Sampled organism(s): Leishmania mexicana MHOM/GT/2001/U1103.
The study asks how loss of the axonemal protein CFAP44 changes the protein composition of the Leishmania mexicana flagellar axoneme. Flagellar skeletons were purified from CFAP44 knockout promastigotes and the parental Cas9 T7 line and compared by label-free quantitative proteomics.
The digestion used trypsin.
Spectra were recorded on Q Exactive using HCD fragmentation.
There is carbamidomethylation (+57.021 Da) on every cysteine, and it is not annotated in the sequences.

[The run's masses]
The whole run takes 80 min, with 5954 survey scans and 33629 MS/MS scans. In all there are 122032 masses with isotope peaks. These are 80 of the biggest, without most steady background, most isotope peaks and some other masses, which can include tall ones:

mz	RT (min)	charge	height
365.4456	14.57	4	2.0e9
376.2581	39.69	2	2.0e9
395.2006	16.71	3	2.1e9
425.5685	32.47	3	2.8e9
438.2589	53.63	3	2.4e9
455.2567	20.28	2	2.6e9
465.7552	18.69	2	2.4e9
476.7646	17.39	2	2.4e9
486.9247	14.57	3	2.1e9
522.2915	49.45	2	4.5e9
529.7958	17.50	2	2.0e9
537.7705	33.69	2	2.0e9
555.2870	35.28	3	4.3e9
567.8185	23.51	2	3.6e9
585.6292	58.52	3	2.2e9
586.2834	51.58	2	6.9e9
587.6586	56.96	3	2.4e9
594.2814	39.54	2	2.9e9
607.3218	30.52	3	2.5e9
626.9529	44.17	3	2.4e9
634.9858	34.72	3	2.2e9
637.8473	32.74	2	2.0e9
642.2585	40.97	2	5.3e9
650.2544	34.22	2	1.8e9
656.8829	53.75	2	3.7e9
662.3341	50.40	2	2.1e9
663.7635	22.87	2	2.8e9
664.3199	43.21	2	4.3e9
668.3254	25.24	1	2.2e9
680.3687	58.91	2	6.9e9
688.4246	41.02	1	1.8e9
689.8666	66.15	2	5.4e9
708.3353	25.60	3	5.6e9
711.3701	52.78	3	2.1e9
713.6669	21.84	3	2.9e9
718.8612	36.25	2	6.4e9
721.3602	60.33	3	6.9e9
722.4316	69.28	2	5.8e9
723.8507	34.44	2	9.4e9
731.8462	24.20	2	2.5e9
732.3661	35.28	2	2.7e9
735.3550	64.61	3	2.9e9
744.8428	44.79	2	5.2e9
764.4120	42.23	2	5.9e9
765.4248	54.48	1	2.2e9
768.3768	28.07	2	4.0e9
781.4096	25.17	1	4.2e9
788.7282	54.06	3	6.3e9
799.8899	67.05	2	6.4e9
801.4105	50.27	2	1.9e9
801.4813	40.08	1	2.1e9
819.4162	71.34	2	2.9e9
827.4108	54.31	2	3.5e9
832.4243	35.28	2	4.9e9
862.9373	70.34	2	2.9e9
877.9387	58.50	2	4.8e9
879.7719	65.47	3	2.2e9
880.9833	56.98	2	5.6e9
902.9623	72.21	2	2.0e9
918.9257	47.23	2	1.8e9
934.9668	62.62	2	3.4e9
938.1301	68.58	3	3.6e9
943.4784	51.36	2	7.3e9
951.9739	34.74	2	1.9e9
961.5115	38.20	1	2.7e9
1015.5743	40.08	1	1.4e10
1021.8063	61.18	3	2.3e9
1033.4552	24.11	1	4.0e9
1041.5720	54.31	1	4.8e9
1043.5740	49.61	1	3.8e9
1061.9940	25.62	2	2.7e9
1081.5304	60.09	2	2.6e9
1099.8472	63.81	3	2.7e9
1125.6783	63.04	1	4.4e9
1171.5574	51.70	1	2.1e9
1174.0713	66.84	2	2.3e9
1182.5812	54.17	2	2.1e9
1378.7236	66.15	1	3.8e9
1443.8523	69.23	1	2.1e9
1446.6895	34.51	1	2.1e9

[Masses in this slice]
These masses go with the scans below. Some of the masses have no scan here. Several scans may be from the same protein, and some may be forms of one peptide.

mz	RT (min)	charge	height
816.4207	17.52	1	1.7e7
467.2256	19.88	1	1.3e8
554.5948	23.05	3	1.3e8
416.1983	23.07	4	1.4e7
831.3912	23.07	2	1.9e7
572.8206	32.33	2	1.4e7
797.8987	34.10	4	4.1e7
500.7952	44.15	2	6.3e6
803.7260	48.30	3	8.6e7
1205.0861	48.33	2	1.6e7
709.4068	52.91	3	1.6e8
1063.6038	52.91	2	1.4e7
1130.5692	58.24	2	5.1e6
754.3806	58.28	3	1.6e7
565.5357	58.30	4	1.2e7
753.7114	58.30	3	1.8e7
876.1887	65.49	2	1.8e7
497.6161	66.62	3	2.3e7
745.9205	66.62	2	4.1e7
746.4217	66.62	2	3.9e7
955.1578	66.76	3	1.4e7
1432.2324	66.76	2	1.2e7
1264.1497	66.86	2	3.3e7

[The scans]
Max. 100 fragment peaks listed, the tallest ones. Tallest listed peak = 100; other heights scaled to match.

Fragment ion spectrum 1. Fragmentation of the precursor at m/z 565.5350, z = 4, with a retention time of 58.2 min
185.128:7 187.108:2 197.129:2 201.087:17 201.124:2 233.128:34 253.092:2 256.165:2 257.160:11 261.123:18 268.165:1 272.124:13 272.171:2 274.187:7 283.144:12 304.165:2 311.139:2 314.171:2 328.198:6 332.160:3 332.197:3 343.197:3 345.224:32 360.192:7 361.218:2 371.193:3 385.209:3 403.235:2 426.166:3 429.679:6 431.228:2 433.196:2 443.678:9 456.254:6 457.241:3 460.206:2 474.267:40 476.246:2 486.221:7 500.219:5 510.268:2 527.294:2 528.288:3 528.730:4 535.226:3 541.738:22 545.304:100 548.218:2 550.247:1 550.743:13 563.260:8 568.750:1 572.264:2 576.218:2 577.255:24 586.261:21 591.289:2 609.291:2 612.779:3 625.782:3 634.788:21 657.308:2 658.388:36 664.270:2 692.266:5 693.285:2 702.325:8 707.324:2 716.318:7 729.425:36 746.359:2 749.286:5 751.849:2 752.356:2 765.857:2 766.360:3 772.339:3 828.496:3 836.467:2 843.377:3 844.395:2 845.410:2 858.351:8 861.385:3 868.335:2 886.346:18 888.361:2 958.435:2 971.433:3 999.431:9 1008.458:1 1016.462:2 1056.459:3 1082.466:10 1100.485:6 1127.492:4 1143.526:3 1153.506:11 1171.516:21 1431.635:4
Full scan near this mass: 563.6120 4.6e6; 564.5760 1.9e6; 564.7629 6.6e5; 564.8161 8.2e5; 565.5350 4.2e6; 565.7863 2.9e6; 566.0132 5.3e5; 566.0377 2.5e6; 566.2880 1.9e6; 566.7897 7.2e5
Ranked matches: {"YFDHEGHLTAPYVAIAEAVR": "99%"}
Explained peaks: [(185.128, "int(AI)"), (201.087, "int(AE)"), (233.128, "int(PY-CO)"), (253.092, "int(DH)"), (256.165, "int(AIA)"), (257.160, "y(2)-NH3+"), (261.123, "int(PY)"), (272.124, "int(AEA)"), (274.187, "y(2)+"), (283.144, "a(2)+"), (311.139, "b(2)+"), (314.171, "int(IAE)"), (328.198, "y(3)-NH3+"), (332.160, "int(APY)"), (345.224, "y(3)+"), (360.192, "int(PYV)"), (371.193, "int(AEAV)"), (385.209, "int(AIAE)"), (426.166, "b(3)+"), (431.228, "int(APYV)"), (443.678, "b(7)++"), (456.254, "y(4)-H2O+"), (457.241, "y(4)-NH3+"), (474.267, "y(4)+"), (500.219, "b(8)++"), (527.294, "y(5)-H2O+"), (541.738, "b(9)-H2O++"), (545.304, "y(5)+"), (550.743, "b(9)++"), (577.255, "b(10)-H2O++"), (586.261, "b(10)++"), (625.782, "b(11)-H2O++"), (634.788, "b(11)++"), (658.388, "y(6)+"), (664.270, "a(5)+"), (692.266, "b(5)+"), (716.318, "b(12)++"), (729.425, "y(7)+"), (749.286, "b(6)+"), (765.857, "b(13)++"), (766.360, "b(13)++ M+1"), (828.496, "y(8)+"), (858.351, "a(7)+"), (868.335, "b(7)-H2O+"), (886.346, "b(7)+"), (971.433, "a(8)+"), (999.431, "b(8)+"), (1082.466, "b(9)-H2O+"), (1100.485, "b(9)+"), (1143.526, "a(10)+"), (1153.506, "b(10)-H2O+"), (1171.516, "b(10)+"), (1431.635, "b(12)+")]

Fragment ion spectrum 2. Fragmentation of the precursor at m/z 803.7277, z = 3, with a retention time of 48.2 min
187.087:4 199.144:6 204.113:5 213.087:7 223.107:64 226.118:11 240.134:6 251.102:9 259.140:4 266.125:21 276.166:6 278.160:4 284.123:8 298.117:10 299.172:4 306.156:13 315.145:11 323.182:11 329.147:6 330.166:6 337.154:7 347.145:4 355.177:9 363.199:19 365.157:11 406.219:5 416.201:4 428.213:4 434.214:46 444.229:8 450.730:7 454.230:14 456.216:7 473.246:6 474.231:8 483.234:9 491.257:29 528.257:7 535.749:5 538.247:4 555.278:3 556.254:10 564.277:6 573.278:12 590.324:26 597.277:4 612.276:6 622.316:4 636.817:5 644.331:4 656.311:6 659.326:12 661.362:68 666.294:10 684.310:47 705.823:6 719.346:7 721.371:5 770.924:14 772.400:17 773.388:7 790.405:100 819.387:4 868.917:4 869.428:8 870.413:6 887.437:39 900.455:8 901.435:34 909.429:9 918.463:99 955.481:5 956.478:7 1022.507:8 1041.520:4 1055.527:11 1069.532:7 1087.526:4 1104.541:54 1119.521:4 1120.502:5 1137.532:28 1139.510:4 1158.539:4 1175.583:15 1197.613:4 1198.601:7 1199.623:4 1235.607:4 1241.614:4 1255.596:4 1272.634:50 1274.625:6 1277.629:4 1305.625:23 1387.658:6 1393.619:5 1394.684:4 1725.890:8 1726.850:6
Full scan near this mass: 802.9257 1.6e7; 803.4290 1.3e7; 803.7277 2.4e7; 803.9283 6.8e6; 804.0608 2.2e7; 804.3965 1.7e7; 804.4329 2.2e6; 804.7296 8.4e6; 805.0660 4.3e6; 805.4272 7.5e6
Ranked matches: {"SYPAHQPQLDPAWQEAVQSTR": "99%"}
Explained peaks: [(213.087, "int(DP)"), (223.107, "a(2)+"), (226.118, "int(QP)"), (251.102, "b(2)+"), (259.140, "y(2)-NH3+"), (266.125, "int(HQ)"), (276.166, "y(2)+"), (284.123, "int(DPA)"), (299.172, "int(AVQ)"), (306.156, "int(PAH)"), (315.145, "int(WQ)"), (329.147, "int(QEA)"), (355.177, "int(PAW)"), (363.199, "y(3)+"), (428.213, "int(QEAV)"), (434.214, "int(PAHQ)"), (450.730, "y(8)-H2O++"), (454.230, "int(PQLD)"), (473.246, "y(4)-H2O+"), (474.231, "y(4)-NH3+"), (483.234, "int(PAWQ)"), (491.257, "y(4)+"), (528.257, "a(5)+"), (556.254, "b(5)+"), (590.324, "y(5)+"), (612.276, "int(PAWQE)"), (622.316, "int(PQLDPA)"), (636.817, "y(11)++"), (644.331, "y(6)-NH3+"), (656.311, "a(6)+"), (659.326, "int(PAHQPQ)"), (661.362, "y(6)+"), (666.294, "b(6)-H2O+"), (684.310, "b(6)+"), (772.400, "y(7)-H2O+"), (790.405, "y(7)+"), (900.455, "y(8)-H2O+"), (901.435, "y(8)-NH3+"), (909.429, "b(8)+"), (918.463, "y(8)+"), (1022.507, "b(9)+"), (1104.541, "y(9)+"), (1119.521, "b(10)-H2O+"), (1120.502, "b(10)-NH3+"), (1137.532, "b(10)+"), (1175.583, "y(10)+"), (1255.596, "y(11)-NH3+"), (1272.634, "y(11)+"), (1277.629, "a(12)+"), (1305.625, "b(12)+"), (1387.658, "y(12)+")]

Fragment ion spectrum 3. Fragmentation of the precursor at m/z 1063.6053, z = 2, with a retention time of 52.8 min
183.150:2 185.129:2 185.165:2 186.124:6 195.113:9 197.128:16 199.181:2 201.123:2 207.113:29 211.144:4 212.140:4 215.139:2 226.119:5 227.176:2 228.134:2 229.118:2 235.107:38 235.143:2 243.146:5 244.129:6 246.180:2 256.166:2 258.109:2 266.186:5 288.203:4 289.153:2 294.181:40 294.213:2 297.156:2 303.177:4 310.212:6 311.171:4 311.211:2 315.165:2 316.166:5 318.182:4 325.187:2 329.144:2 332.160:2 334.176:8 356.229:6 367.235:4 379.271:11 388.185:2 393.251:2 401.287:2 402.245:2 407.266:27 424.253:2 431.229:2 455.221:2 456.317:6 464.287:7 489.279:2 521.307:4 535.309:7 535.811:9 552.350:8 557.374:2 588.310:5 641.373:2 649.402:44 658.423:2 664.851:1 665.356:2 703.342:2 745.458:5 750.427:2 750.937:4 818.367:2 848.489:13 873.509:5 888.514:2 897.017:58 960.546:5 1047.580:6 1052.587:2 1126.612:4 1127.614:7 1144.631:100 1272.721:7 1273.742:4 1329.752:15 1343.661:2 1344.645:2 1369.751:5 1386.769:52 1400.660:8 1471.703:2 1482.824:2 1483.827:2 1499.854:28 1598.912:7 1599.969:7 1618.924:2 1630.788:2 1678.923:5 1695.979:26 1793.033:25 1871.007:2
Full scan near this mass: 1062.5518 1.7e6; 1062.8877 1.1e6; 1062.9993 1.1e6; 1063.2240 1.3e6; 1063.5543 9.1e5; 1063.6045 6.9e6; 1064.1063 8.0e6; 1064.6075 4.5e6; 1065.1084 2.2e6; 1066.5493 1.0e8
Ranked matches: {"AYVPPVLGGKPSSQSTGVLLR": "99%"}
Explained peaks: [(186.124, "int(GK)"), (195.113, "int(PP)"), (197.128, "int(VP)"), (199.181, "int(LL-CO)"), (207.113, "a(2)+"), (227.176, "int(LL)"), (228.134, "int(LGG)"), (235.107, "b(2)+"), (243.146, "int(GGK)"), (288.203, "y(2)+"), (294.181, "int(VPP)"), (310.212, "int(PVL)"), (316.166, "b(3)-H2O+"), (334.176, "b(3)+"), (356.229, "int(LGGK)"), (367.235, "int(PVLG)"), (393.251, "int(VPPV)"), (401.287, "y(3)+"), (407.266, "int(PPVL)"), (424.253, "int(PVLGG)"), (431.229, "b(4)+"), (464.287, "int(PPVLG)"), (521.307, "int(PPVLGG)"), (552.350, "int(PVLGGK)"), (557.374, "y(5)+"), (658.423, "y(6)+"), (745.458, "y(7)+"), (750.427, "y(15)++"), (848.489, "y(17)++"), (873.509, "y(8)+"), (888.514, "y(18)-NH3++"), (897.017, "y(18)++"), (960.546, "y(9)+"), (1047.580, "y(10)+"), (1126.612, "y(11)-H2O+"), (1127.614, "y(11)-NH3+"), (1144.631, "y(11)+"), (1272.721, "y(12)+"), (1329.752, "y(13)+"), (1369.751, "y(14)-NH3+"), (1386.769, "y(14)+"), (1482.824, "y(15)-NH3+"), (1483.827, "y(15)-NH3+ M+1"), (1499.854, "y(15)+"), (1598.912, "y(16)+"), (1695.979, "y(17)+"), (1793.033, "y(18)+")]

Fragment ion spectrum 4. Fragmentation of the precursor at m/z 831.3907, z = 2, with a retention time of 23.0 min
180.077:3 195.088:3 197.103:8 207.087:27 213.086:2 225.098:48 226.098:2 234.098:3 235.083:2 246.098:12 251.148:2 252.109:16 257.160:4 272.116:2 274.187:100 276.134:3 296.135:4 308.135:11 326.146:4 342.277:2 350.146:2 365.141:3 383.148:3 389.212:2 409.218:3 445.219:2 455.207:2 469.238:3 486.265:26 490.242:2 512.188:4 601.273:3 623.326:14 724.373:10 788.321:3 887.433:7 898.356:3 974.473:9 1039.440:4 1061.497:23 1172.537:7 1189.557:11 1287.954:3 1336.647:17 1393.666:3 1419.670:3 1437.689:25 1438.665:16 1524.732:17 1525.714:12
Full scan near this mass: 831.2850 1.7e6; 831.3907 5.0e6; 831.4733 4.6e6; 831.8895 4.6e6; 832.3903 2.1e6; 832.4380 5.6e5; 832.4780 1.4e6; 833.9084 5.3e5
Ranked matches: {"HSTFQSSYTHPDVR": "99%"}
Explained peaks: [(197.103, "a(2)+"), (207.087, "b(2)-H2O+"), (213.086, "int(PD)"), (225.098, "b(2)+"), (257.160, "y(2)-NH3+"), (274.187, "y(2)+"), (276.134, "int(FQ)"), (308.135, "b(3)-H2O+"), (326.146, "b(3)+"), (350.146, "int(HPD)"), (389.212, "y(3)+"), (455.207, "b(4)-H2O+"), (469.238, "y(4)-NH3+"), (486.265, "y(4)+"), (601.273, "b(5)+"), (623.326, "y(5)+"), (724.373, "y(6)+"), (887.433, "y(7)+"), (974.473, "y(8)+"), (1039.440, "b(9)+"), (1061.497, "y(9)+"), (1172.537, "y(10)-NH3+"), (1189.557, "y(10)+"), (1336.647, "y(11)+"), (1419.670, "y(12)-H2O+"), (1437.689, "y(12)+"), (1524.732, "y(13)+")]

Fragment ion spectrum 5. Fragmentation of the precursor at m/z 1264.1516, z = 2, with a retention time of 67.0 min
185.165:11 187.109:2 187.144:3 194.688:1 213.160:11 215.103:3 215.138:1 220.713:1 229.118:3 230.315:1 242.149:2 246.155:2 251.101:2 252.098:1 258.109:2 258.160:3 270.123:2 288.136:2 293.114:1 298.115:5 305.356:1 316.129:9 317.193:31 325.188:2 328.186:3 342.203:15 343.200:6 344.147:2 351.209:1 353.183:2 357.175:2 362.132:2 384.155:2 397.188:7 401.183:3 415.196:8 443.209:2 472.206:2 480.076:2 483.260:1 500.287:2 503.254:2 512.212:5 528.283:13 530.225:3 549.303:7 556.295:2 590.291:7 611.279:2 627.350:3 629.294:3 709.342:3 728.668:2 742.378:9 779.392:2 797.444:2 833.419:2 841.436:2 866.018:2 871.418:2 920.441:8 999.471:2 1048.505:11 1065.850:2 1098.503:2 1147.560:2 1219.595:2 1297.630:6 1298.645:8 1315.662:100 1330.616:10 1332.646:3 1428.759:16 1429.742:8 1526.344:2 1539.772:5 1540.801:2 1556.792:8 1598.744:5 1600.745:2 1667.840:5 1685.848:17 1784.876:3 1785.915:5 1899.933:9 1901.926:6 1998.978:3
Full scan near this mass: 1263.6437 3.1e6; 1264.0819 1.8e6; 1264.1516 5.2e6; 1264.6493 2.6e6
Ranked matches: {"LVEWVDVEQLPAVQSGSVSADAAR selected as M+1": "99%"}
Explained peaks: [(185.165, "a(2)+"), (187.109, "int(SV)"), (213.160, "b(2)+"), (215.103, "int(VD)"), (229.118, "int(VE)"), (242.149, "int(QL)"), (246.155, "y(2)+"), (258.109, "int(EQ)"), (288.136, "int(EW-CO)"), (316.129, "int(EW)"), (317.193, "y(3)+"), (342.203, "b(3)+"), (344.147, "int(DVE)"), (357.175, "int(VEQ)"), (401.183, "int(WVD)"), (415.196, "y(4)-NH3+"), (472.206, "int(DVEQ)"), (483.260, "int(PAVQS)"), (500.287, "a(4)+"), (503.254, "y(5)+"), (528.283, "b(4)+"), (530.225, "int(EWVD)"), (590.291, "y(6)+"), (627.350, "b(5)+"), (742.378, "b(6)+"), (833.419, "y(9)+"), (841.436, "b(7)+"), (920.441, "y(10)+"), (1048.505, "y(11)+"), (1147.560, "y(12)+"), (1297.630, "y(14)-H2O+"), (1298.645, "y(14)-NH3+"), (1315.662, "y(14)+"), (1428.759, "y(15)+"), (1539.772, "y(16)-NH3+"), (1556.792, "y(16)+"), (1667.840, "y(17)-H2O+"), (1685.848, "y(17)+"), (1899.933, "y(19)+"), (1998.978, "y(20)+")]

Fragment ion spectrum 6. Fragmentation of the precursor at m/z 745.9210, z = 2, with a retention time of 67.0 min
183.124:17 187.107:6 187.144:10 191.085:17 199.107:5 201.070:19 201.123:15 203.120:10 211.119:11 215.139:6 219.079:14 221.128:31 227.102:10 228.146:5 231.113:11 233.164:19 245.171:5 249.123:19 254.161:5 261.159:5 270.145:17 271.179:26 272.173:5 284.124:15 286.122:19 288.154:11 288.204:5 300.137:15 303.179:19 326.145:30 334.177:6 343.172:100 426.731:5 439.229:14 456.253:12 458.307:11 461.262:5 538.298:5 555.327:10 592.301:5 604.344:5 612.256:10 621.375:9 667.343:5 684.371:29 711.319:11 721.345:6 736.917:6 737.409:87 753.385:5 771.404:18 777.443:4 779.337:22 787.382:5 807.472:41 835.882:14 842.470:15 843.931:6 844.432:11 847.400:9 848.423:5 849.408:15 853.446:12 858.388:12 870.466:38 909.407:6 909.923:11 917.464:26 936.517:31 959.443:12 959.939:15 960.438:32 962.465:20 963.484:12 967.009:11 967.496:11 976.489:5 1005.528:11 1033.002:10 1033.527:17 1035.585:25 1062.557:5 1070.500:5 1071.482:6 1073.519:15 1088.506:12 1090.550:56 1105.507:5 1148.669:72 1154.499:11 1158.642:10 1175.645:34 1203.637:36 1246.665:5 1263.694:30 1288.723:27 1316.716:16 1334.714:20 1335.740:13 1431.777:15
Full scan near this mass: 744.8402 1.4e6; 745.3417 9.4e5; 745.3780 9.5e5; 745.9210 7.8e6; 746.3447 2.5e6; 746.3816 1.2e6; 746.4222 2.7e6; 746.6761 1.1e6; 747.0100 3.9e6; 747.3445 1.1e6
Ranked matches: {"RADLVESVYGLLR": "99%"}
Explained peaks: [(187.107, "int(SV)"), (211.119, "b(2)-NH3+"), (228.146, "b(2)+"), (271.179, "y(2)-NH3+"), (288.204, "y(2)+"), (326.145, "b(3)-NH3+"), (334.177, "b(6)-NH3++"), (343.172, "b(3)+"), (426.731, "b(8)-H2O++"), (439.229, "b(4)-NH3+"), (456.253, "b(4)+"), (458.307, "y(4)+"), (538.298, "b(5)-NH3+"), (555.327, "b(5)+"), (604.344, "y(5)-NH3+"), (621.375, "y(5)+"), (667.343, "b(6)-NH3+"), (684.371, "b(6)+"), (736.917, "precursor-H2O++"), (737.409, "precursor-NH3++"), (753.385, "b(7)-H2O+"), (771.404, "b(7)+"), (807.472, "y(7)+"), (842.470, "a(8)+"), (853.446, "b(8)-NH3+"), (870.466, "b(8)+"), (936.517, "y(8)+"), (1033.527, "b(9)+"), (1035.585, "y(9)+"), (1062.557, "a(10)+"), (1073.519, "b(10)-NH3+"), (1090.550, "b(10)+"), (1148.669, "y(10)+"), (1175.645, "a(11)+"), (1203.637, "b(11)+"), (1246.665, "y(11)-NH3+"), (1263.694, "y(11)+"), (1288.723, "a(12)+"), (1316.716, "b(12)+"), (1334.714, "y(12)+")]

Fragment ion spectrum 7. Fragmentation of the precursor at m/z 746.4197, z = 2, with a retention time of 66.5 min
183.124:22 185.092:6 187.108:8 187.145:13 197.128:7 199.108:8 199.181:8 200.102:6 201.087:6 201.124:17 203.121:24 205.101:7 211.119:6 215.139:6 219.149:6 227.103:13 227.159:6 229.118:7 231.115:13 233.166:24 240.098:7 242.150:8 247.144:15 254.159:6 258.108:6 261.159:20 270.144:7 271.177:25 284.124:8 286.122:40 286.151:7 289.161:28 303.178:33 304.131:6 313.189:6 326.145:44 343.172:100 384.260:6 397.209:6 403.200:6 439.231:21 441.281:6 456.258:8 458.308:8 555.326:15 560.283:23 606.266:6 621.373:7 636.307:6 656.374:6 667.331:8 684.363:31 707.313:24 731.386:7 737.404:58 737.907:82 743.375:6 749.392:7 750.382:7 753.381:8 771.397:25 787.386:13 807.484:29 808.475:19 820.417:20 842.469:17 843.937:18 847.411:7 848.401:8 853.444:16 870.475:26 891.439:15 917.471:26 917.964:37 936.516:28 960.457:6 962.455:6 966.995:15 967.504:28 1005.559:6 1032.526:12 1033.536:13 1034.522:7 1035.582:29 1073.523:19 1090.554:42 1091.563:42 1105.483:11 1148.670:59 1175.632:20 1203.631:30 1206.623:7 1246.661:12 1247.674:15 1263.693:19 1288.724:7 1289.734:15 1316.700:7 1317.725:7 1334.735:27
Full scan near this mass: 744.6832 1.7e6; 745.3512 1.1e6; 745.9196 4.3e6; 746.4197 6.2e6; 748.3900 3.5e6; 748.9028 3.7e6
Ranked matches: {"RADLVESVYGLLR selected as M+1": "99%"}
Explained peaks: [(187.108, "int(SV)"), (201.124, "int(DL-CO)"), (211.119, "b(2)-NH3+"), (229.118, "int(DL)"), (271.177, "y(2)-NH3+"), (326.145, "b(3)-NH3+"), (343.172, "b(3)+"), (384.260, "y(3)-NH3+"), (439.231, "b(4)-NH3+"), (441.281, "y(4)-NH3+"), (456.258, "b(4)+"), (458.308, "y(4)+"), (555.326, "b(5)+"), (621.373, "y(5)+"), (656.374, "a(6)+"), (667.331, "b(6)-NH3+"), (684.363, "b(6)+"), (737.404, "precursor-NH3++"), (737.907, "precursor-NH3++ M+1"), (753.381, "b(7)-H2O+"), (771.397, "b(7)+"), (807.484, "y(7)+"), (842.469, "a(8)+"), (853.444, "b(8)-NH3+"), (870.475, "b(8)+"), (936.516, "y(8)+"), (1033.536, "b(9)+"), (1035.582, "y(9)+"), (1073.523, "b(10)-NH3+"), (1090.554, "b(10)+"), (1091.563, "b(10)+ M+1"), (1148.670, "y(10)+"), (1203.631, "b(11)+"), (1246.661, "y(11)-NH3+"), (1247.674, "y(11)-NH3+ M+1"), (1263.693, "y(11)+"), (1317.725, "y(12)-NH3+"), (1334.735, "y(12)+")]

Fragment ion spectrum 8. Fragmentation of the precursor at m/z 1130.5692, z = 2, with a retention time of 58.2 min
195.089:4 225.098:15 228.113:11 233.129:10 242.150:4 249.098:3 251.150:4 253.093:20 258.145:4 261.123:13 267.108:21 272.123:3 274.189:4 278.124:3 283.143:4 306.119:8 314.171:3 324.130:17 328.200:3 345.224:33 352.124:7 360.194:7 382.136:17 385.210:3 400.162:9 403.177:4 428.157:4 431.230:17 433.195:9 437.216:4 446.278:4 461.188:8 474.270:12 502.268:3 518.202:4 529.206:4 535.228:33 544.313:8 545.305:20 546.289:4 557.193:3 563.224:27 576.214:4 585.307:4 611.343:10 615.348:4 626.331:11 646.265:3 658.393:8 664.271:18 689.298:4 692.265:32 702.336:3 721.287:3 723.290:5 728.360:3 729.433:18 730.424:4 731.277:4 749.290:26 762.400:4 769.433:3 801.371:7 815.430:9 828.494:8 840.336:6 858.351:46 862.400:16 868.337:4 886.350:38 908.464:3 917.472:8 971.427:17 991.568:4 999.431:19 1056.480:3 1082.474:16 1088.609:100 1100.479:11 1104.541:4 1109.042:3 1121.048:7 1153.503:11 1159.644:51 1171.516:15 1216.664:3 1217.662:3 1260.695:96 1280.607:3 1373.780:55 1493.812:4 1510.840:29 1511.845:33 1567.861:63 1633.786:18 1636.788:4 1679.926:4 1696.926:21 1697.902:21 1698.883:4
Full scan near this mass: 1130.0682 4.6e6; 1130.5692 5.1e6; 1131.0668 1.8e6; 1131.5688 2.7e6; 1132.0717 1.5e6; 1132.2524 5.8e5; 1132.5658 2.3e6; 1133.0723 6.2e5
Ranked matches: {"YFDHEGHLTAPYVAIAEAVR selected as M+1": "99%"}
Explained peaks: [(195.089, "int(GH)"), (225.098, "int(DH-CO)"), (233.129, "int(PY-CO)"), (249.098, "int(HE-H2O)"), (251.150, "int(HL)"), (253.093, "int(DH)"), (261.123, "int(PY)"), (267.108, "int(HE)"), (272.123, "int(AEA)"), (274.189, "y(2)+"), (283.143, "a(2)+"), (306.119, "int(HEG-H2O)"), (314.171, "int(IAE)"), (324.130, "int(HEG)"), (328.200, "y(3)-NH3+"), (345.224, "y(3)+"), (360.194, "int(PYV)"), (382.136, "int(DHE)"), (385.210, "int(AIAE)"), (400.162, "int(FDH)"), (431.230, "int(APYV)"), (437.216, "int(EGHL)"), (461.188, "int(HEGH)"), (474.270, "y(4)+"), (529.206, "int(FDHE)"), (535.228, "a(4)+"), (544.313, "int(PYVAI)"), (545.305, "y(5)+"), (563.224, "b(4)+"), (615.348, "int(PYVAIA)"), (658.393, "y(6)+"), (664.271, "a(5)+"), (692.265, "b(5)+"), (729.433, "y(7)+"), (731.277, "b(6)-H2O+"), (749.290, "b(6)+"), (801.371, "b(14)++"), (828.494, "y(8)+"), (858.351, "a(7)+"), (868.337, "b(7)-H2O+"), (886.350, "b(7)+"), (991.568, "y(9)+"), (999.431, "b(8)+"), (1082.474, "b(9)-H2O+"), (1088.609, "y(10)+"), (1100.479, "b(9)+"), (1121.048, "precursor-H2O++"), (1153.503, "b(10)-H2O+"), (1159.644, "y(11)+"), (1171.516, "b(10)+"), (1260.695, "y(12)+"), (1373.780, "y(13)+"), (1493.812, "y(14)-NH3+"), (1510.840, "y(14)+"), (1511.845, "y(14)+ M+1"), (1567.861, "y(15)+")]

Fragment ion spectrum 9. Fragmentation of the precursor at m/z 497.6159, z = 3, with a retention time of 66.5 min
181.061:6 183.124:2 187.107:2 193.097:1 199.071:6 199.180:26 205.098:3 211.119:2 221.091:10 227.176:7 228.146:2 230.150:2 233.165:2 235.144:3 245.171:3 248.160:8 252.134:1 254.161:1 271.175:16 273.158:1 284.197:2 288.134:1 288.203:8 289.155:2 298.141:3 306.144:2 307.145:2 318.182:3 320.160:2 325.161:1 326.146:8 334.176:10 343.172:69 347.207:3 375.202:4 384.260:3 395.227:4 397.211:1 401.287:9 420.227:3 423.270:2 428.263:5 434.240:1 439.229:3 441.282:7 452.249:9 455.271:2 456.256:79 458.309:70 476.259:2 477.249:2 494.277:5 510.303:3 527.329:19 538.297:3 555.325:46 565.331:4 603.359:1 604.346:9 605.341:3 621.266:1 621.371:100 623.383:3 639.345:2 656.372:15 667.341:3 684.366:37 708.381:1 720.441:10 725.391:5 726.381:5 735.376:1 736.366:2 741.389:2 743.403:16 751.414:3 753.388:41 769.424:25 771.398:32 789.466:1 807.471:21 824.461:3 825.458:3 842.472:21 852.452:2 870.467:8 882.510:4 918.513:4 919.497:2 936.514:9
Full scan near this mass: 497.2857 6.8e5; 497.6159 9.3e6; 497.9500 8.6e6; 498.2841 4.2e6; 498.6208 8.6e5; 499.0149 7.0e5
The same neutral mass as scan 6, at another charge. Recurring here: scan 6's b(6)+, b(7)+, b(8)+, y(2)+, y(4)+, y(5)+, y(7)+ and y(8)+.
Ranked matches: {"RADLVESVYGLLR": "99%"}
Explained peaks: [(187.107, "int(SV)"), (193.097, "int(YG-CO)"), (199.180, "int(LL-CO)"), (211.119, "b(2)-NH3+"), (221.091, "int(YG)"), (227.176, "int(LL)"), (228.146, "b(2)+"), (271.175, "y(2)-NH3+"), (284.197, "int(GLL)"), (288.203, "y(2)+"), (320.160, "int(VYG)"), (325.161, "b(3)-H2O+"), (326.146, "b(3)-NH3+"), (334.176, "b(6)-NH3++"), (343.172, "b(3)+"), (384.260, "y(3)-NH3+"), (401.287, "y(3)+"), (428.263, "a(4)+"), (439.229, "b(4)-NH3+"), (441.282, "y(4)-NH3+"), (456.256, "b(4)+"), (458.309, "y(4)+"), (527.329, "a(5)+"), (538.297, "b(5)-NH3+"), (555.325, "b(5)+"), (604.346, "y(5)-NH3+"), (621.371, "y(5)+"), (656.372, "a(6)+"), (667.341, "b(6)-NH3+"), (684.366, "b(6)+"), (720.441, "y(6)+"), (743.403, "a(7)+"), (753.388, "b(7)-H2O+"), (771.398, "b(7)+"), (789.466, "y(7)-H2O+"), (807.471, "y(7)+"), (842.472, "a(8)+"), (852.452, "b(8)-H2O+"), (870.467, "b(8)+"), (936.514, "y(8)+")]

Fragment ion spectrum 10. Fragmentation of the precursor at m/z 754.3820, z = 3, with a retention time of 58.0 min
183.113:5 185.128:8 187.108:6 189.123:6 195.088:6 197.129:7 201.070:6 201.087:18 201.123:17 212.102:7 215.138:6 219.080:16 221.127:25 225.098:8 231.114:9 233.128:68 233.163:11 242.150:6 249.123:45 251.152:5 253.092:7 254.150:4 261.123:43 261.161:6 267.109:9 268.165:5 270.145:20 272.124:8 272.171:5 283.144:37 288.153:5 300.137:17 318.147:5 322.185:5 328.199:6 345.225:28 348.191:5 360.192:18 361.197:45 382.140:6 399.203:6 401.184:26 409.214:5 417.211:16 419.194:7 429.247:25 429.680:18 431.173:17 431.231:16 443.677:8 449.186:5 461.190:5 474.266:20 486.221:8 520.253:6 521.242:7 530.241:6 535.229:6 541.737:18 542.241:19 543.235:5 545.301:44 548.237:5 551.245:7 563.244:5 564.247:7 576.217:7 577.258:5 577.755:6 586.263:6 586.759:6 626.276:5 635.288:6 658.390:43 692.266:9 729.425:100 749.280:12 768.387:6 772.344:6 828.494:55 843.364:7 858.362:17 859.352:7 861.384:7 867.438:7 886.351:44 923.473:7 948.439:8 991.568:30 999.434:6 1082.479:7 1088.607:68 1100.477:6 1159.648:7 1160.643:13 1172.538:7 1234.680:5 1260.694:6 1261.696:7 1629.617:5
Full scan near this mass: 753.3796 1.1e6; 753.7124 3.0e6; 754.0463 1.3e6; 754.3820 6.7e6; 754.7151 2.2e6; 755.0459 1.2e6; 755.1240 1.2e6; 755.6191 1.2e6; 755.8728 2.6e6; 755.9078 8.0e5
Ranked matches: {"YFDHEGHLTAPYVAIAEAVR selected as M+2": "99%"}
Explained peaks: [(270.145, "int(TAP)"), (272.124, "int(AEA)"), (283.144, "a(2)+"), (328.199, "y(3)-NH3+"), (345.225, "y(3)+"), (360.192, "int(PYV)"), (431.231, "int(APYV)"), (443.677, "b(7)++"), (461.190, "int(HEGH)"), (474.266, "y(4)+"), (541.737, "b(9)-H2O++"), (542.241, "b(9)-H2O++ M+1"), (545.301, "y(5)+"), (577.258, "b(10)-H2O++"), (577.755, "b(10)-H2O++ M+1"), (586.263, "b(10)++"), (586.759, "b(10)++ M+1"), (658.390, "y(6)+"), (692.266, "b(5)+"), (729.425, "y(7)+"), (749.280, "b(6)+"), (828.494, "y(8)+"), (886.351, "b(7)+"), (991.568, "y(9)+"), (999.434, "b(8)+"), (1082.479, "b(9)-H2O+"), (1088.607, "y(10)+"), (1100.477, "b(9)+"), (1159.648, "y(11)+"), (1160.643, "y(11)+ M+1"), (1260.694, "y(12)+"), (1261.696, "y(12)+ M+1")]

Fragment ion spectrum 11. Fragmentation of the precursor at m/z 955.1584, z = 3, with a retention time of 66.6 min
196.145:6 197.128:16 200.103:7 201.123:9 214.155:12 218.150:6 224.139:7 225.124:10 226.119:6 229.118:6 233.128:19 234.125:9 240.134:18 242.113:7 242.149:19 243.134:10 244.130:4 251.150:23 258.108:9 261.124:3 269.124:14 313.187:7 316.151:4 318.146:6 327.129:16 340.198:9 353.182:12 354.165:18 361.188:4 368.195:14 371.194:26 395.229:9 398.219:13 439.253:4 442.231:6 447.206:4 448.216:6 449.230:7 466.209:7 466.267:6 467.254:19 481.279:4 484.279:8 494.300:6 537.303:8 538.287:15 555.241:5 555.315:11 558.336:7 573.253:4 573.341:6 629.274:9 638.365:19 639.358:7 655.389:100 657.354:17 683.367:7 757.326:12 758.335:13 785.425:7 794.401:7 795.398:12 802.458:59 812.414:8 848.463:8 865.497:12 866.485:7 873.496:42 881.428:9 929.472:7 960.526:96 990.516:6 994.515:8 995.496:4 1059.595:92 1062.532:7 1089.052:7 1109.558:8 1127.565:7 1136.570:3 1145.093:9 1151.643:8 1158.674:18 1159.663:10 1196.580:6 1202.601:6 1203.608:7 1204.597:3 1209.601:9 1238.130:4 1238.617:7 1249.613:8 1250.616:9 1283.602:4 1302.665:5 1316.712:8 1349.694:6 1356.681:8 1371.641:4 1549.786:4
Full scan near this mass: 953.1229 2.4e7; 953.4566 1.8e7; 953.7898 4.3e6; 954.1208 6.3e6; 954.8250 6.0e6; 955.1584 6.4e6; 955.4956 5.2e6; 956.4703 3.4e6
Ranked matches: {"QLELAQESLDSSSGTGTVVSAFPGNVIR selected as M+1": "99%"}
Explained peaks: [(200.103, "int(AQ)"), (201.123, "int(SL)"), (214.155, "a(2)+"), (224.139, "b(2)-H2O+"), (225.124, "b(2)-NH3+"), (229.118, "int(LD)"), (242.149, "b(2)+"), (243.134, "int(LE)"), (258.108, "int(QE)"), (269.124, "int(PGN)"), (313.187, "int(LAQ)"), (316.151, "int(SLD)"), (353.182, "b(3)-H2O+"), (354.165, "b(3)-NH3+"), (368.195, "int(PGNV)"), (371.194, "b(3)+"), (442.231, "int(ELAQ)"), (466.267, "b(4)-H2O+"), (467.254, "b(4)-NH3+"), (481.279, "int(PGNVI)"), (484.279, "b(4)+"), (537.303, "b(5)-H2O+"), (538.287, "b(5)-NH3+"), (555.315, "b(5)+"), (558.336, "y(5)+"), (638.365, "y(6)-NH3+"), (655.389, "y(6)+"), (683.367, "b(6)+"), (785.425, "y(7)-NH3+"), (794.401, "b(7)-H2O+"), (795.398, "b(7)-H2O+ M+1"), (802.458, "y(7)+"), (812.414, "b(7)+"), (873.496, "y(8)+"), (960.526, "y(9)+"), (994.515, "b(9)-H2O+"), (995.496, "b(9)-NH3+"), (1059.595, "y(10)+"), (1109.558, "b(10)-H2O+"), (1127.565, "b(10)+"), (1158.674, "y(11)+"), (1196.580, "b(11)-H2O+"), (1238.130, "y(25)-NH3++"), (1283.602, "b(12)-H2O+"), (1371.641, "b(13)-NH3+")]

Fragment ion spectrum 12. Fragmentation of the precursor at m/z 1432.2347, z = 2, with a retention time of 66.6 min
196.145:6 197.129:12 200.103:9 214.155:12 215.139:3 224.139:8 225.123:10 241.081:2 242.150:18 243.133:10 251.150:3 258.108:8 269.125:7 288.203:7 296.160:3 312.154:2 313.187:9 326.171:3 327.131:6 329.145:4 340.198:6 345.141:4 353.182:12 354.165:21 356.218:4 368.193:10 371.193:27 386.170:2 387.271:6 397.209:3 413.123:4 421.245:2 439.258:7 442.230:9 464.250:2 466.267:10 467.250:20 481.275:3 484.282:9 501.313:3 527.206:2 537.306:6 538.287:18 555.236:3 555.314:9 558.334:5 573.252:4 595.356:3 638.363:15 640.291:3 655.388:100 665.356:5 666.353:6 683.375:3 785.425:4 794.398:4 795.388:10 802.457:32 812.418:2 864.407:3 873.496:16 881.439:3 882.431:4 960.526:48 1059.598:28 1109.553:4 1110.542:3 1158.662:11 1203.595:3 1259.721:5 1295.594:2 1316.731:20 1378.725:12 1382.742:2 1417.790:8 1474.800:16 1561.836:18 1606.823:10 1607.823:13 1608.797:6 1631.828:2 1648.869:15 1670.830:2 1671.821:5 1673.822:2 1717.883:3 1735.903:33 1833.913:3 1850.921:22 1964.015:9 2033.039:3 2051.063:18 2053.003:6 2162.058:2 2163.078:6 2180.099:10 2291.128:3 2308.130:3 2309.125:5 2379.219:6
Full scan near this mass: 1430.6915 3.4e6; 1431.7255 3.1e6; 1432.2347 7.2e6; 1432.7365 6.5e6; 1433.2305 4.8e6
Ranked matches: {"QLELAQESLDSSSGTGTVVSAFPGNVIR selected as M+1": "99%"}
Explained peaks: [(200.103, "int(AQ)"), (214.155, "a(2)+"), (215.139, "int(LE-CO)"), (224.139, "b(2)-H2O+"), (225.123, "b(2)-NH3+"), (242.150, "b(2)+"), (243.133, "int(LE)"), (258.108, "int(QE)"), (269.125, "int(PGN)"), (288.203, "y(2)+"), (313.187, "int(LAQ)"), (327.131, "int(QES-H2O)"), (329.145, "int(AQE)"), (345.141, "int(QES)"), (353.182, "b(3)-H2O+"), (354.165, "b(3)-NH3+"), (356.218, "int(LEL)"), (368.193, "int(PGNV)"), (371.193, "b(3)+"), (387.271, "y(3)+"), (442.230, "int(ELAQ)"), (466.267, "b(4)-H2O+"), (467.250, "b(4)-NH3+"), (481.275, "int(PGNVI)"), (484.282, "b(4)+"), (501.313, "y(4)+"), (537.306, "b(5)-H2O+"), (538.287, "b(5)-NH3+"), (555.314, "b(5)+"), (558.334, "y(5)+"), (638.363, "y(6)-NH3+"), (655.388, "y(6)+"), (665.356, "b(6)-H2O+"), (666.353, "b(6)-NH3+"), (683.375, "b(6)+"), (785.425, "y(7)-NH3+"), (794.398, "b(7)-H2O+"), (795.388, "b(7)-NH3+"), (802.457, "y(7)+"), (812.418, "b(7)+"), (873.496, "y(8)+"), (881.439, "b(8)-H2O+"), (882.431, "b(8)-NH3+"), (960.526, "y(9)+"), (1059.598, "y(10)+"), (1109.553, "b(10)-H2O+"), (1110.542, "b(10)-NH3+"), (1158.662, "y(11)+"), (1259.721, "y(12)+"), (1316.731, "y(13)+"), (1417.790, "y(14)+"), (1474.800, "y(15)+"), (1561.836, "y(16)+"), (1631.828, "y(17)-NH3+"), (1648.869, "y(17)+"), (1717.883, "y(18)-H2O+"), (1735.903, "y(18)+"), (1833.913, "y(19)-NH3+"), (1850.921, "y(19)+"), (1964.015, "y(20)+"), (2033.039, "y(21)-H2O+"), (2051.063, "y(21)+"), (2162.058, "y(22)-H2O+"), (2163.078, "y(22)-NH3+"), (2180.099, "y(22)+"), (2291.128, "y(23)-NH3+"), (2308.130, "y(23)+"), (2309.125, "y(23)+ M+1")]

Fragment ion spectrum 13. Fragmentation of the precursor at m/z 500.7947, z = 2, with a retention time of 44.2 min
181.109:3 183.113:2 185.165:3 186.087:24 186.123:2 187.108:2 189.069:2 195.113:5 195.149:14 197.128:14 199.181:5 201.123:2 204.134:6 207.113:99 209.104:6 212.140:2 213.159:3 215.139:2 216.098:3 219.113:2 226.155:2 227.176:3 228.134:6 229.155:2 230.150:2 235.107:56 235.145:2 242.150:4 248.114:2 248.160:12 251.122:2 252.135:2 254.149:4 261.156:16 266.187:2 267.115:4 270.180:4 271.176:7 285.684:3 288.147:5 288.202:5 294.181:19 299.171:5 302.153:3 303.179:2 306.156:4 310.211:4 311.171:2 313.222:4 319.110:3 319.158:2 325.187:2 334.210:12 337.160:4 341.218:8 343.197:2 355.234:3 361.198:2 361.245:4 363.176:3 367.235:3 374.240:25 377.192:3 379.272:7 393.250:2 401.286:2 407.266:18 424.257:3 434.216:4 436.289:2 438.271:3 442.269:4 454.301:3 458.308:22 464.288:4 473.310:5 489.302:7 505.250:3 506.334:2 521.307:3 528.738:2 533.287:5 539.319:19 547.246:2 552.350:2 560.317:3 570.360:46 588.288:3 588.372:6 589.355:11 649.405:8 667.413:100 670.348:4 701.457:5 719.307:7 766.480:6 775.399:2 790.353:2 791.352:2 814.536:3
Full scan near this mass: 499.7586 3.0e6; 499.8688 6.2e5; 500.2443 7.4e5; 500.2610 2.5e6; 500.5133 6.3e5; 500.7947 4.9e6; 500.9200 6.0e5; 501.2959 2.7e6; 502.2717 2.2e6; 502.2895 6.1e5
Compared with scan 3, this peptide measures about 1125.62 Da lighter. Shared peaks include scan 3's b(2)+. Moved by the same mass, divided by the ion's charge: that scan's y(13)+ to 204.134 (y(2)+ here), y(14)+ to 261.156 (y(3)+ here), y(15)+ to 374.240 (y(4)+ here), y(17)+ to 570.360 (y(6)+ here), y(17)++ to 285.684 (y(6)++ here).
Ranked matches: {"AYVPPVLGGK": "99%"}
Explained peaks: [(185.165, "int(VL-CO)"), (186.123, "y(2)-H2O+"), (187.108, "y(2)-NH3+"), (195.113, "int(PP)"), (197.128, "int(VP)"), (204.134, "y(2)+"), (207.113, "a(2)+"), (213.159, "int(VL)"), (228.134, "int(LGG)"), (235.107, "b(2)+"), (261.156, "y(3)+"), (270.180, "int(VLG)"), (285.684, "y(6)++"), (294.181, "int(VPP)"), (310.211, "int(PVL)"), (334.210, "y(7)++"), (367.235, "int(PVLG)"), (374.240, "y(4)+"), (393.250, "int(VPPV)"), (407.266, "int(PPVL)"), (424.257, "int(PVLGG)"), (464.288, "int(PPVLG)"), (473.310, "y(5)+"), (521.307, "int(PPVLGG)"), (570.360, "y(6)+"), (667.413, "y(7)+"), (766.480, "y(8)+")]

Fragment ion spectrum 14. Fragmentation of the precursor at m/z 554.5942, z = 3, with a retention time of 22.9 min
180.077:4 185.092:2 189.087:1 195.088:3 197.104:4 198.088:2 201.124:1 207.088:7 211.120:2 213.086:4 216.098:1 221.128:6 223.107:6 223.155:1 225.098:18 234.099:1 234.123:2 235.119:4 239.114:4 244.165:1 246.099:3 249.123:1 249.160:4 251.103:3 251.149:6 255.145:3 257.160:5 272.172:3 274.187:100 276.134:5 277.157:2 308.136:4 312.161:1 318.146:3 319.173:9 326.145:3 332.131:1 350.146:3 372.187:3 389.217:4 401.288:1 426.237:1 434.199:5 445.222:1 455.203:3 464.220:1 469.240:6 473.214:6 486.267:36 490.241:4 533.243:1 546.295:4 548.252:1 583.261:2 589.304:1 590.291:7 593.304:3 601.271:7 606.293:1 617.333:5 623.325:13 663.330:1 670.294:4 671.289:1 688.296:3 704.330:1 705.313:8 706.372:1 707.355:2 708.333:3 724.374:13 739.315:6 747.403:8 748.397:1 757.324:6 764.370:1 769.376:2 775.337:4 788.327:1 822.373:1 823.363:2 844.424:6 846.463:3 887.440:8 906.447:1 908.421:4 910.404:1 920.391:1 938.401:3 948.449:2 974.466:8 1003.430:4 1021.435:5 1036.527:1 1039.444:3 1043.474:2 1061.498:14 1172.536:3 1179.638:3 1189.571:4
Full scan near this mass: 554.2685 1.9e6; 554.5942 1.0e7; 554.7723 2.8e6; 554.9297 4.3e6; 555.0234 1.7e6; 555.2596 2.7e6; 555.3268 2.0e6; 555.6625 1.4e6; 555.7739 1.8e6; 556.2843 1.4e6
The same neutral mass as scan 4, in a different charge state and at about the same time. Shared peaks include scan 4's y(3)+, y(4)+, y(5)+, y(6)+, y(7)+, y(8)+, y(9)+ and y(10)+.
Ranked matches: {"HSTFQSSYTHPDVR": "99%"}
Explained peaks: [(185.092, "int(PD-CO)"), (189.087, "int(ST)"), (197.104, "a(2)+"), (198.088, "int(QS-H2O)"), (207.088, "b(2)-H2O+"), (211.120, "int(TH-CO)"), (213.086, "int(PD)"), (216.098, "int(QS)"), (221.128, "int(TF-CO)"), (223.107, "int(SY-CO)"), (225.098, "b(2)+"), (235.119, "int(HP)"), (239.114, "int(TH)"), (249.123, "int(TF)"), (251.103, "int(SY)"), (257.160, "y(2)-NH3+"), (274.187, "y(2)+"), (276.134, "int(FQ)"), (308.136, "b(3)-H2O+"), (326.145, "b(3)+"), (350.146, "int(HPD)"), (372.187, "y(3)-NH3+"), (389.217, "y(3)+"), (445.222, "a(4)+"), (455.203, "b(4)-H2O+"), (469.240, "y(4)-NH3+"), (473.214, "b(4)+"), (486.267, "y(4)+"), (583.261, "b(5)-H2O+"), (601.271, "b(5)+"), (606.293, "y(5)-NH3+"), (623.325, "y(5)+"), (670.294, "b(6)-H2O+"), (707.355, "y(6)-NH3+"), (724.374, "y(6)+"), (757.324, "b(7)-H2O+"), (775.337, "b(7)+"), (887.440, "y(7)+"), (910.404, "a(8)+"), (920.391, "b(8)-H2O+"), (938.401, "b(8)+"), (974.466, "y(8)+"), (1021.435, "b(9)-H2O+"), (1039.444, "b(9)+"), (1061.498, "y(9)+"), (1172.536, "y(10)-NH3+"), (1189.571, "y(10)+")]

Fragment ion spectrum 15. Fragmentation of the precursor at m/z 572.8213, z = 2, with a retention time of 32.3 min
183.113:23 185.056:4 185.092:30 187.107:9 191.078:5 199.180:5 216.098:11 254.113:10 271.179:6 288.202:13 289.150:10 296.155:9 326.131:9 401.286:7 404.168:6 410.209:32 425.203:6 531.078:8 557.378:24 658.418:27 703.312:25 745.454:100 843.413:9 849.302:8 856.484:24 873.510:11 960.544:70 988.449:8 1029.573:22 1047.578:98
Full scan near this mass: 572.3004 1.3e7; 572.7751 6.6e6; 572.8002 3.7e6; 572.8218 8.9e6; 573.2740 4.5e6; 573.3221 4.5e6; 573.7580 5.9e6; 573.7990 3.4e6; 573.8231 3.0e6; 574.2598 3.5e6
Against scan 3, the neutral mass is about 981.57 Da lighter. Recurring here: scan 3's y(2)+, y(3)+, y(5)+, y(6)+, y(7)+, y(8)+, y(9)+ and y(10)+.
Ranked matches: {"PSSQSTGVLLR": "99%"}
Explained peaks: [(185.092, "b(2)+"), (216.098, "int(SQ)"), (254.113, "b(3)-H2O+"), (271.179, "y(2)-NH3+"), (288.202, "y(2)+"), (401.286, "y(3)+"), (557.378, "y(5)+"), (658.418, "y(6)+"), (745.454, "y(7)+"), (856.484, "y(8)-NH3+"), (873.510, "y(8)+"), (960.544, "y(9)+"), (1029.573, "y(10)-H2O+"), (1047.578, "y(10)+")]

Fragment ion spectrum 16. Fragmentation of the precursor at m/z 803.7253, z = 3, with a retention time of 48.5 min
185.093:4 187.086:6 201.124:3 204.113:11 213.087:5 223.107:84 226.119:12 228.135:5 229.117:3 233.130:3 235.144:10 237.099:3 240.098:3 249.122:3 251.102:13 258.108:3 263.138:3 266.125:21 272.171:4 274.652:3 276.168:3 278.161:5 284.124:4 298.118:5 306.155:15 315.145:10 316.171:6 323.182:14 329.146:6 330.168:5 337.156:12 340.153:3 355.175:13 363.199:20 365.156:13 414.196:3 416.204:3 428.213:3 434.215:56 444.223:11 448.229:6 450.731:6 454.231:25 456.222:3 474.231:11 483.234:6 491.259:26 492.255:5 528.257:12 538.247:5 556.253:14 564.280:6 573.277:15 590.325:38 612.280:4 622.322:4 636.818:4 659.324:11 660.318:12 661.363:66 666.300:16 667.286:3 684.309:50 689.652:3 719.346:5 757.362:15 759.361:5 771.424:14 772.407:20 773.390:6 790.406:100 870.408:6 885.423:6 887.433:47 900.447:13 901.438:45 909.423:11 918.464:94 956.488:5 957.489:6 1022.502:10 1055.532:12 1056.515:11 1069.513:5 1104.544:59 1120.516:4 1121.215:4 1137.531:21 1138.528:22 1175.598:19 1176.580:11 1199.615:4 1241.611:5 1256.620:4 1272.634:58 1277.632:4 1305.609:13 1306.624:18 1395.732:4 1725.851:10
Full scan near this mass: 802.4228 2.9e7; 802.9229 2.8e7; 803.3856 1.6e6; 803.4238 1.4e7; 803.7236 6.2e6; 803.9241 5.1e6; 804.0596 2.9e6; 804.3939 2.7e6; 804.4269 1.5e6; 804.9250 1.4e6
The same precursor as scan 2 and at about the same time. The peaks in common include scan 2's y(5)+, y(6)+, y(7)+, y(8)+, y(9)+, y(10)+, y(11)+ and y(11)++.
Ranked matches: {"SYPAHQPQLDPAWQEAVQSTR": "99%"}
Explained peaks: [(185.093, "int(DP-CO)"), (201.124, "int(LD-CO)"), (213.087, "int(DP)"), (223.107, "a(2)+"), (226.119, "int(QP)"), (228.135, "int(VQ)"), (229.117, "int(LD)"), (240.098, "int(QE-H2O)"), (251.102, "b(2)+"), (258.108, "int(QE)"), (266.125, "int(HQ)"), (276.168, "y(2)+"), (284.124, "int(DPA)"), (306.155, "int(PAH)"), (315.145, "int(WQ)"), (329.146, "int(QEA)"), (355.175, "int(PAW)"), (363.199, "y(3)+"), (428.213, "int(QEAV)"), (434.215, "int(PAHQ)"), (450.731, "y(8)-H2O++"), (454.231, "int(PQLD)"), (474.231, "y(4)-NH3+"), (483.234, "int(PAWQ)"), (491.259, "y(4)+"), (528.257, "a(5)+"), (538.247, "b(5)-H2O+"), (556.253, "b(5)+"), (590.325, "y(5)+"), (612.280, "int(PAWQE)"), (622.322, "int(PQLDPA)"), (636.818, "y(11)++"), (659.324, "int(PAHQPQ)"), (661.363, "y(6)+"), (666.300, "b(6)-H2O+"), (667.286, "b(6)-NH3+"), (684.309, "b(6)+"), (772.407, "y(7)-H2O+"), (773.390, "y(7)-NH3+"), (790.406, "y(7)+"), (900.447, "y(8)-H2O+"), (901.438, "y(8)-NH3+"), (909.423, "b(8)+"), (918.464, "y(8)+"), (1022.502, "b(9)+"), (1104.544, "y(9)+"), (1120.516, "b(10)-NH3+"), (1137.531, "b(10)+"), (1138.528, "b(10)+ M+1"), (1175.598, "y(10)+"), (1272.634, "y(11)+"), (1277.632, "a(12)+"), (1305.609, "b(12)+"), (1725.851, "y(15)+")]

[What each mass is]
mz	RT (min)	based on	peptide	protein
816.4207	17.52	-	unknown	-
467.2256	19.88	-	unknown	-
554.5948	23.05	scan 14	HSTFQSSYTHPDVR	EF-hand domain-containing protein (E9ARY6)
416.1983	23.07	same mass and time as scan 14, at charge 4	HSTFQSSYTHPDVR	EF-hand domain-containing protein (E9ARY6)
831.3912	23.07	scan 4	HSTFQSSYTHPDVR	EF-hand domain-containing protein (E9ARY6)
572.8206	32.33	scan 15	PSSQSTGVLLR	EF-hand domain-containing protein (E9ARY6)
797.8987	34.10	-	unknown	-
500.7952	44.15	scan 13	AYVPPVLGGK	EF-hand domain-containing protein (E9ARY6)
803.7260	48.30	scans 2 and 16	SYPAHQPQLDPAWQEAVQSTR	EF-hand domain-containing protein (E9ARY6)
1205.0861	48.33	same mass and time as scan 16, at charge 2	SYPAHQPQLDPAWQEAVQSTR	EF-hand domain-containing protein (E9ARY6)
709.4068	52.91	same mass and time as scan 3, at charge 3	AYVPPVLGGKPSSQSTGVLLR	EF-hand domain-containing protein (E9ARY6)
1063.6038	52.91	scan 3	AYVPPVLGGKPSSQSTGVLLR	EF-hand domain-containing protein (E9ARY6)
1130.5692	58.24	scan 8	YFDHEGHLTAPYVAIAEAVR selected as M+1	EF-hand domain-containing protein (E9ARY6)
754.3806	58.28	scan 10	YFDHEGHLTAPYVAIAEAVR selected as M+2	EF-hand domain-containing protein (E9ARY6)
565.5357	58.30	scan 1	YFDHEGHLTAPYVAIAEAVR	EF-hand domain-containing protein (E9ARY6)
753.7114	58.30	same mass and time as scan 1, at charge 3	YFDHEGHLTAPYVAIAEAVR	EF-hand domain-containing protein (E9ARY6)
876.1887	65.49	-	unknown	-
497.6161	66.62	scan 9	RADLVESVYGLLR	EF-hand domain-containing protein (E9ARY6)
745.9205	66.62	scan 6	RADLVESVYGLLR	EF-hand domain-containing protein (E9ARY6)
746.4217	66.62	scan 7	RADLVESVYGLLR selected as M+1	EF-hand domain-containing protein (E9ARY6)
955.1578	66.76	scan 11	QLELAQESLDSSSGTGTVVSAFPGNVIR selected as M+1	EF-hand domain-containing protein (E9ARY6)
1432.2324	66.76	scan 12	QLELAQESLDSSSGTGTVVSAFPGNVIR selected as M+1	EF-hand domain-containing protein (E9ARY6)
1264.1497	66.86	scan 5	LVEWVDVEQLPAVQSGSVSADAAR selected as M+1	EF-hand domain-containing protein (E9ARY6)

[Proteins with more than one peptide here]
- Scans 1, 2, 3, 4, 5, 6, 7, 8, 9, 10, 11, 12, 13, 14, 15 and 16: 9 peptides of EF-hand domain-containing protein (LMXM_19_0340, E9ARY6). These scans cover residues 132-166, 172-192, 196-223, 267-286, 293-305 and 318-341 of its 458 residues.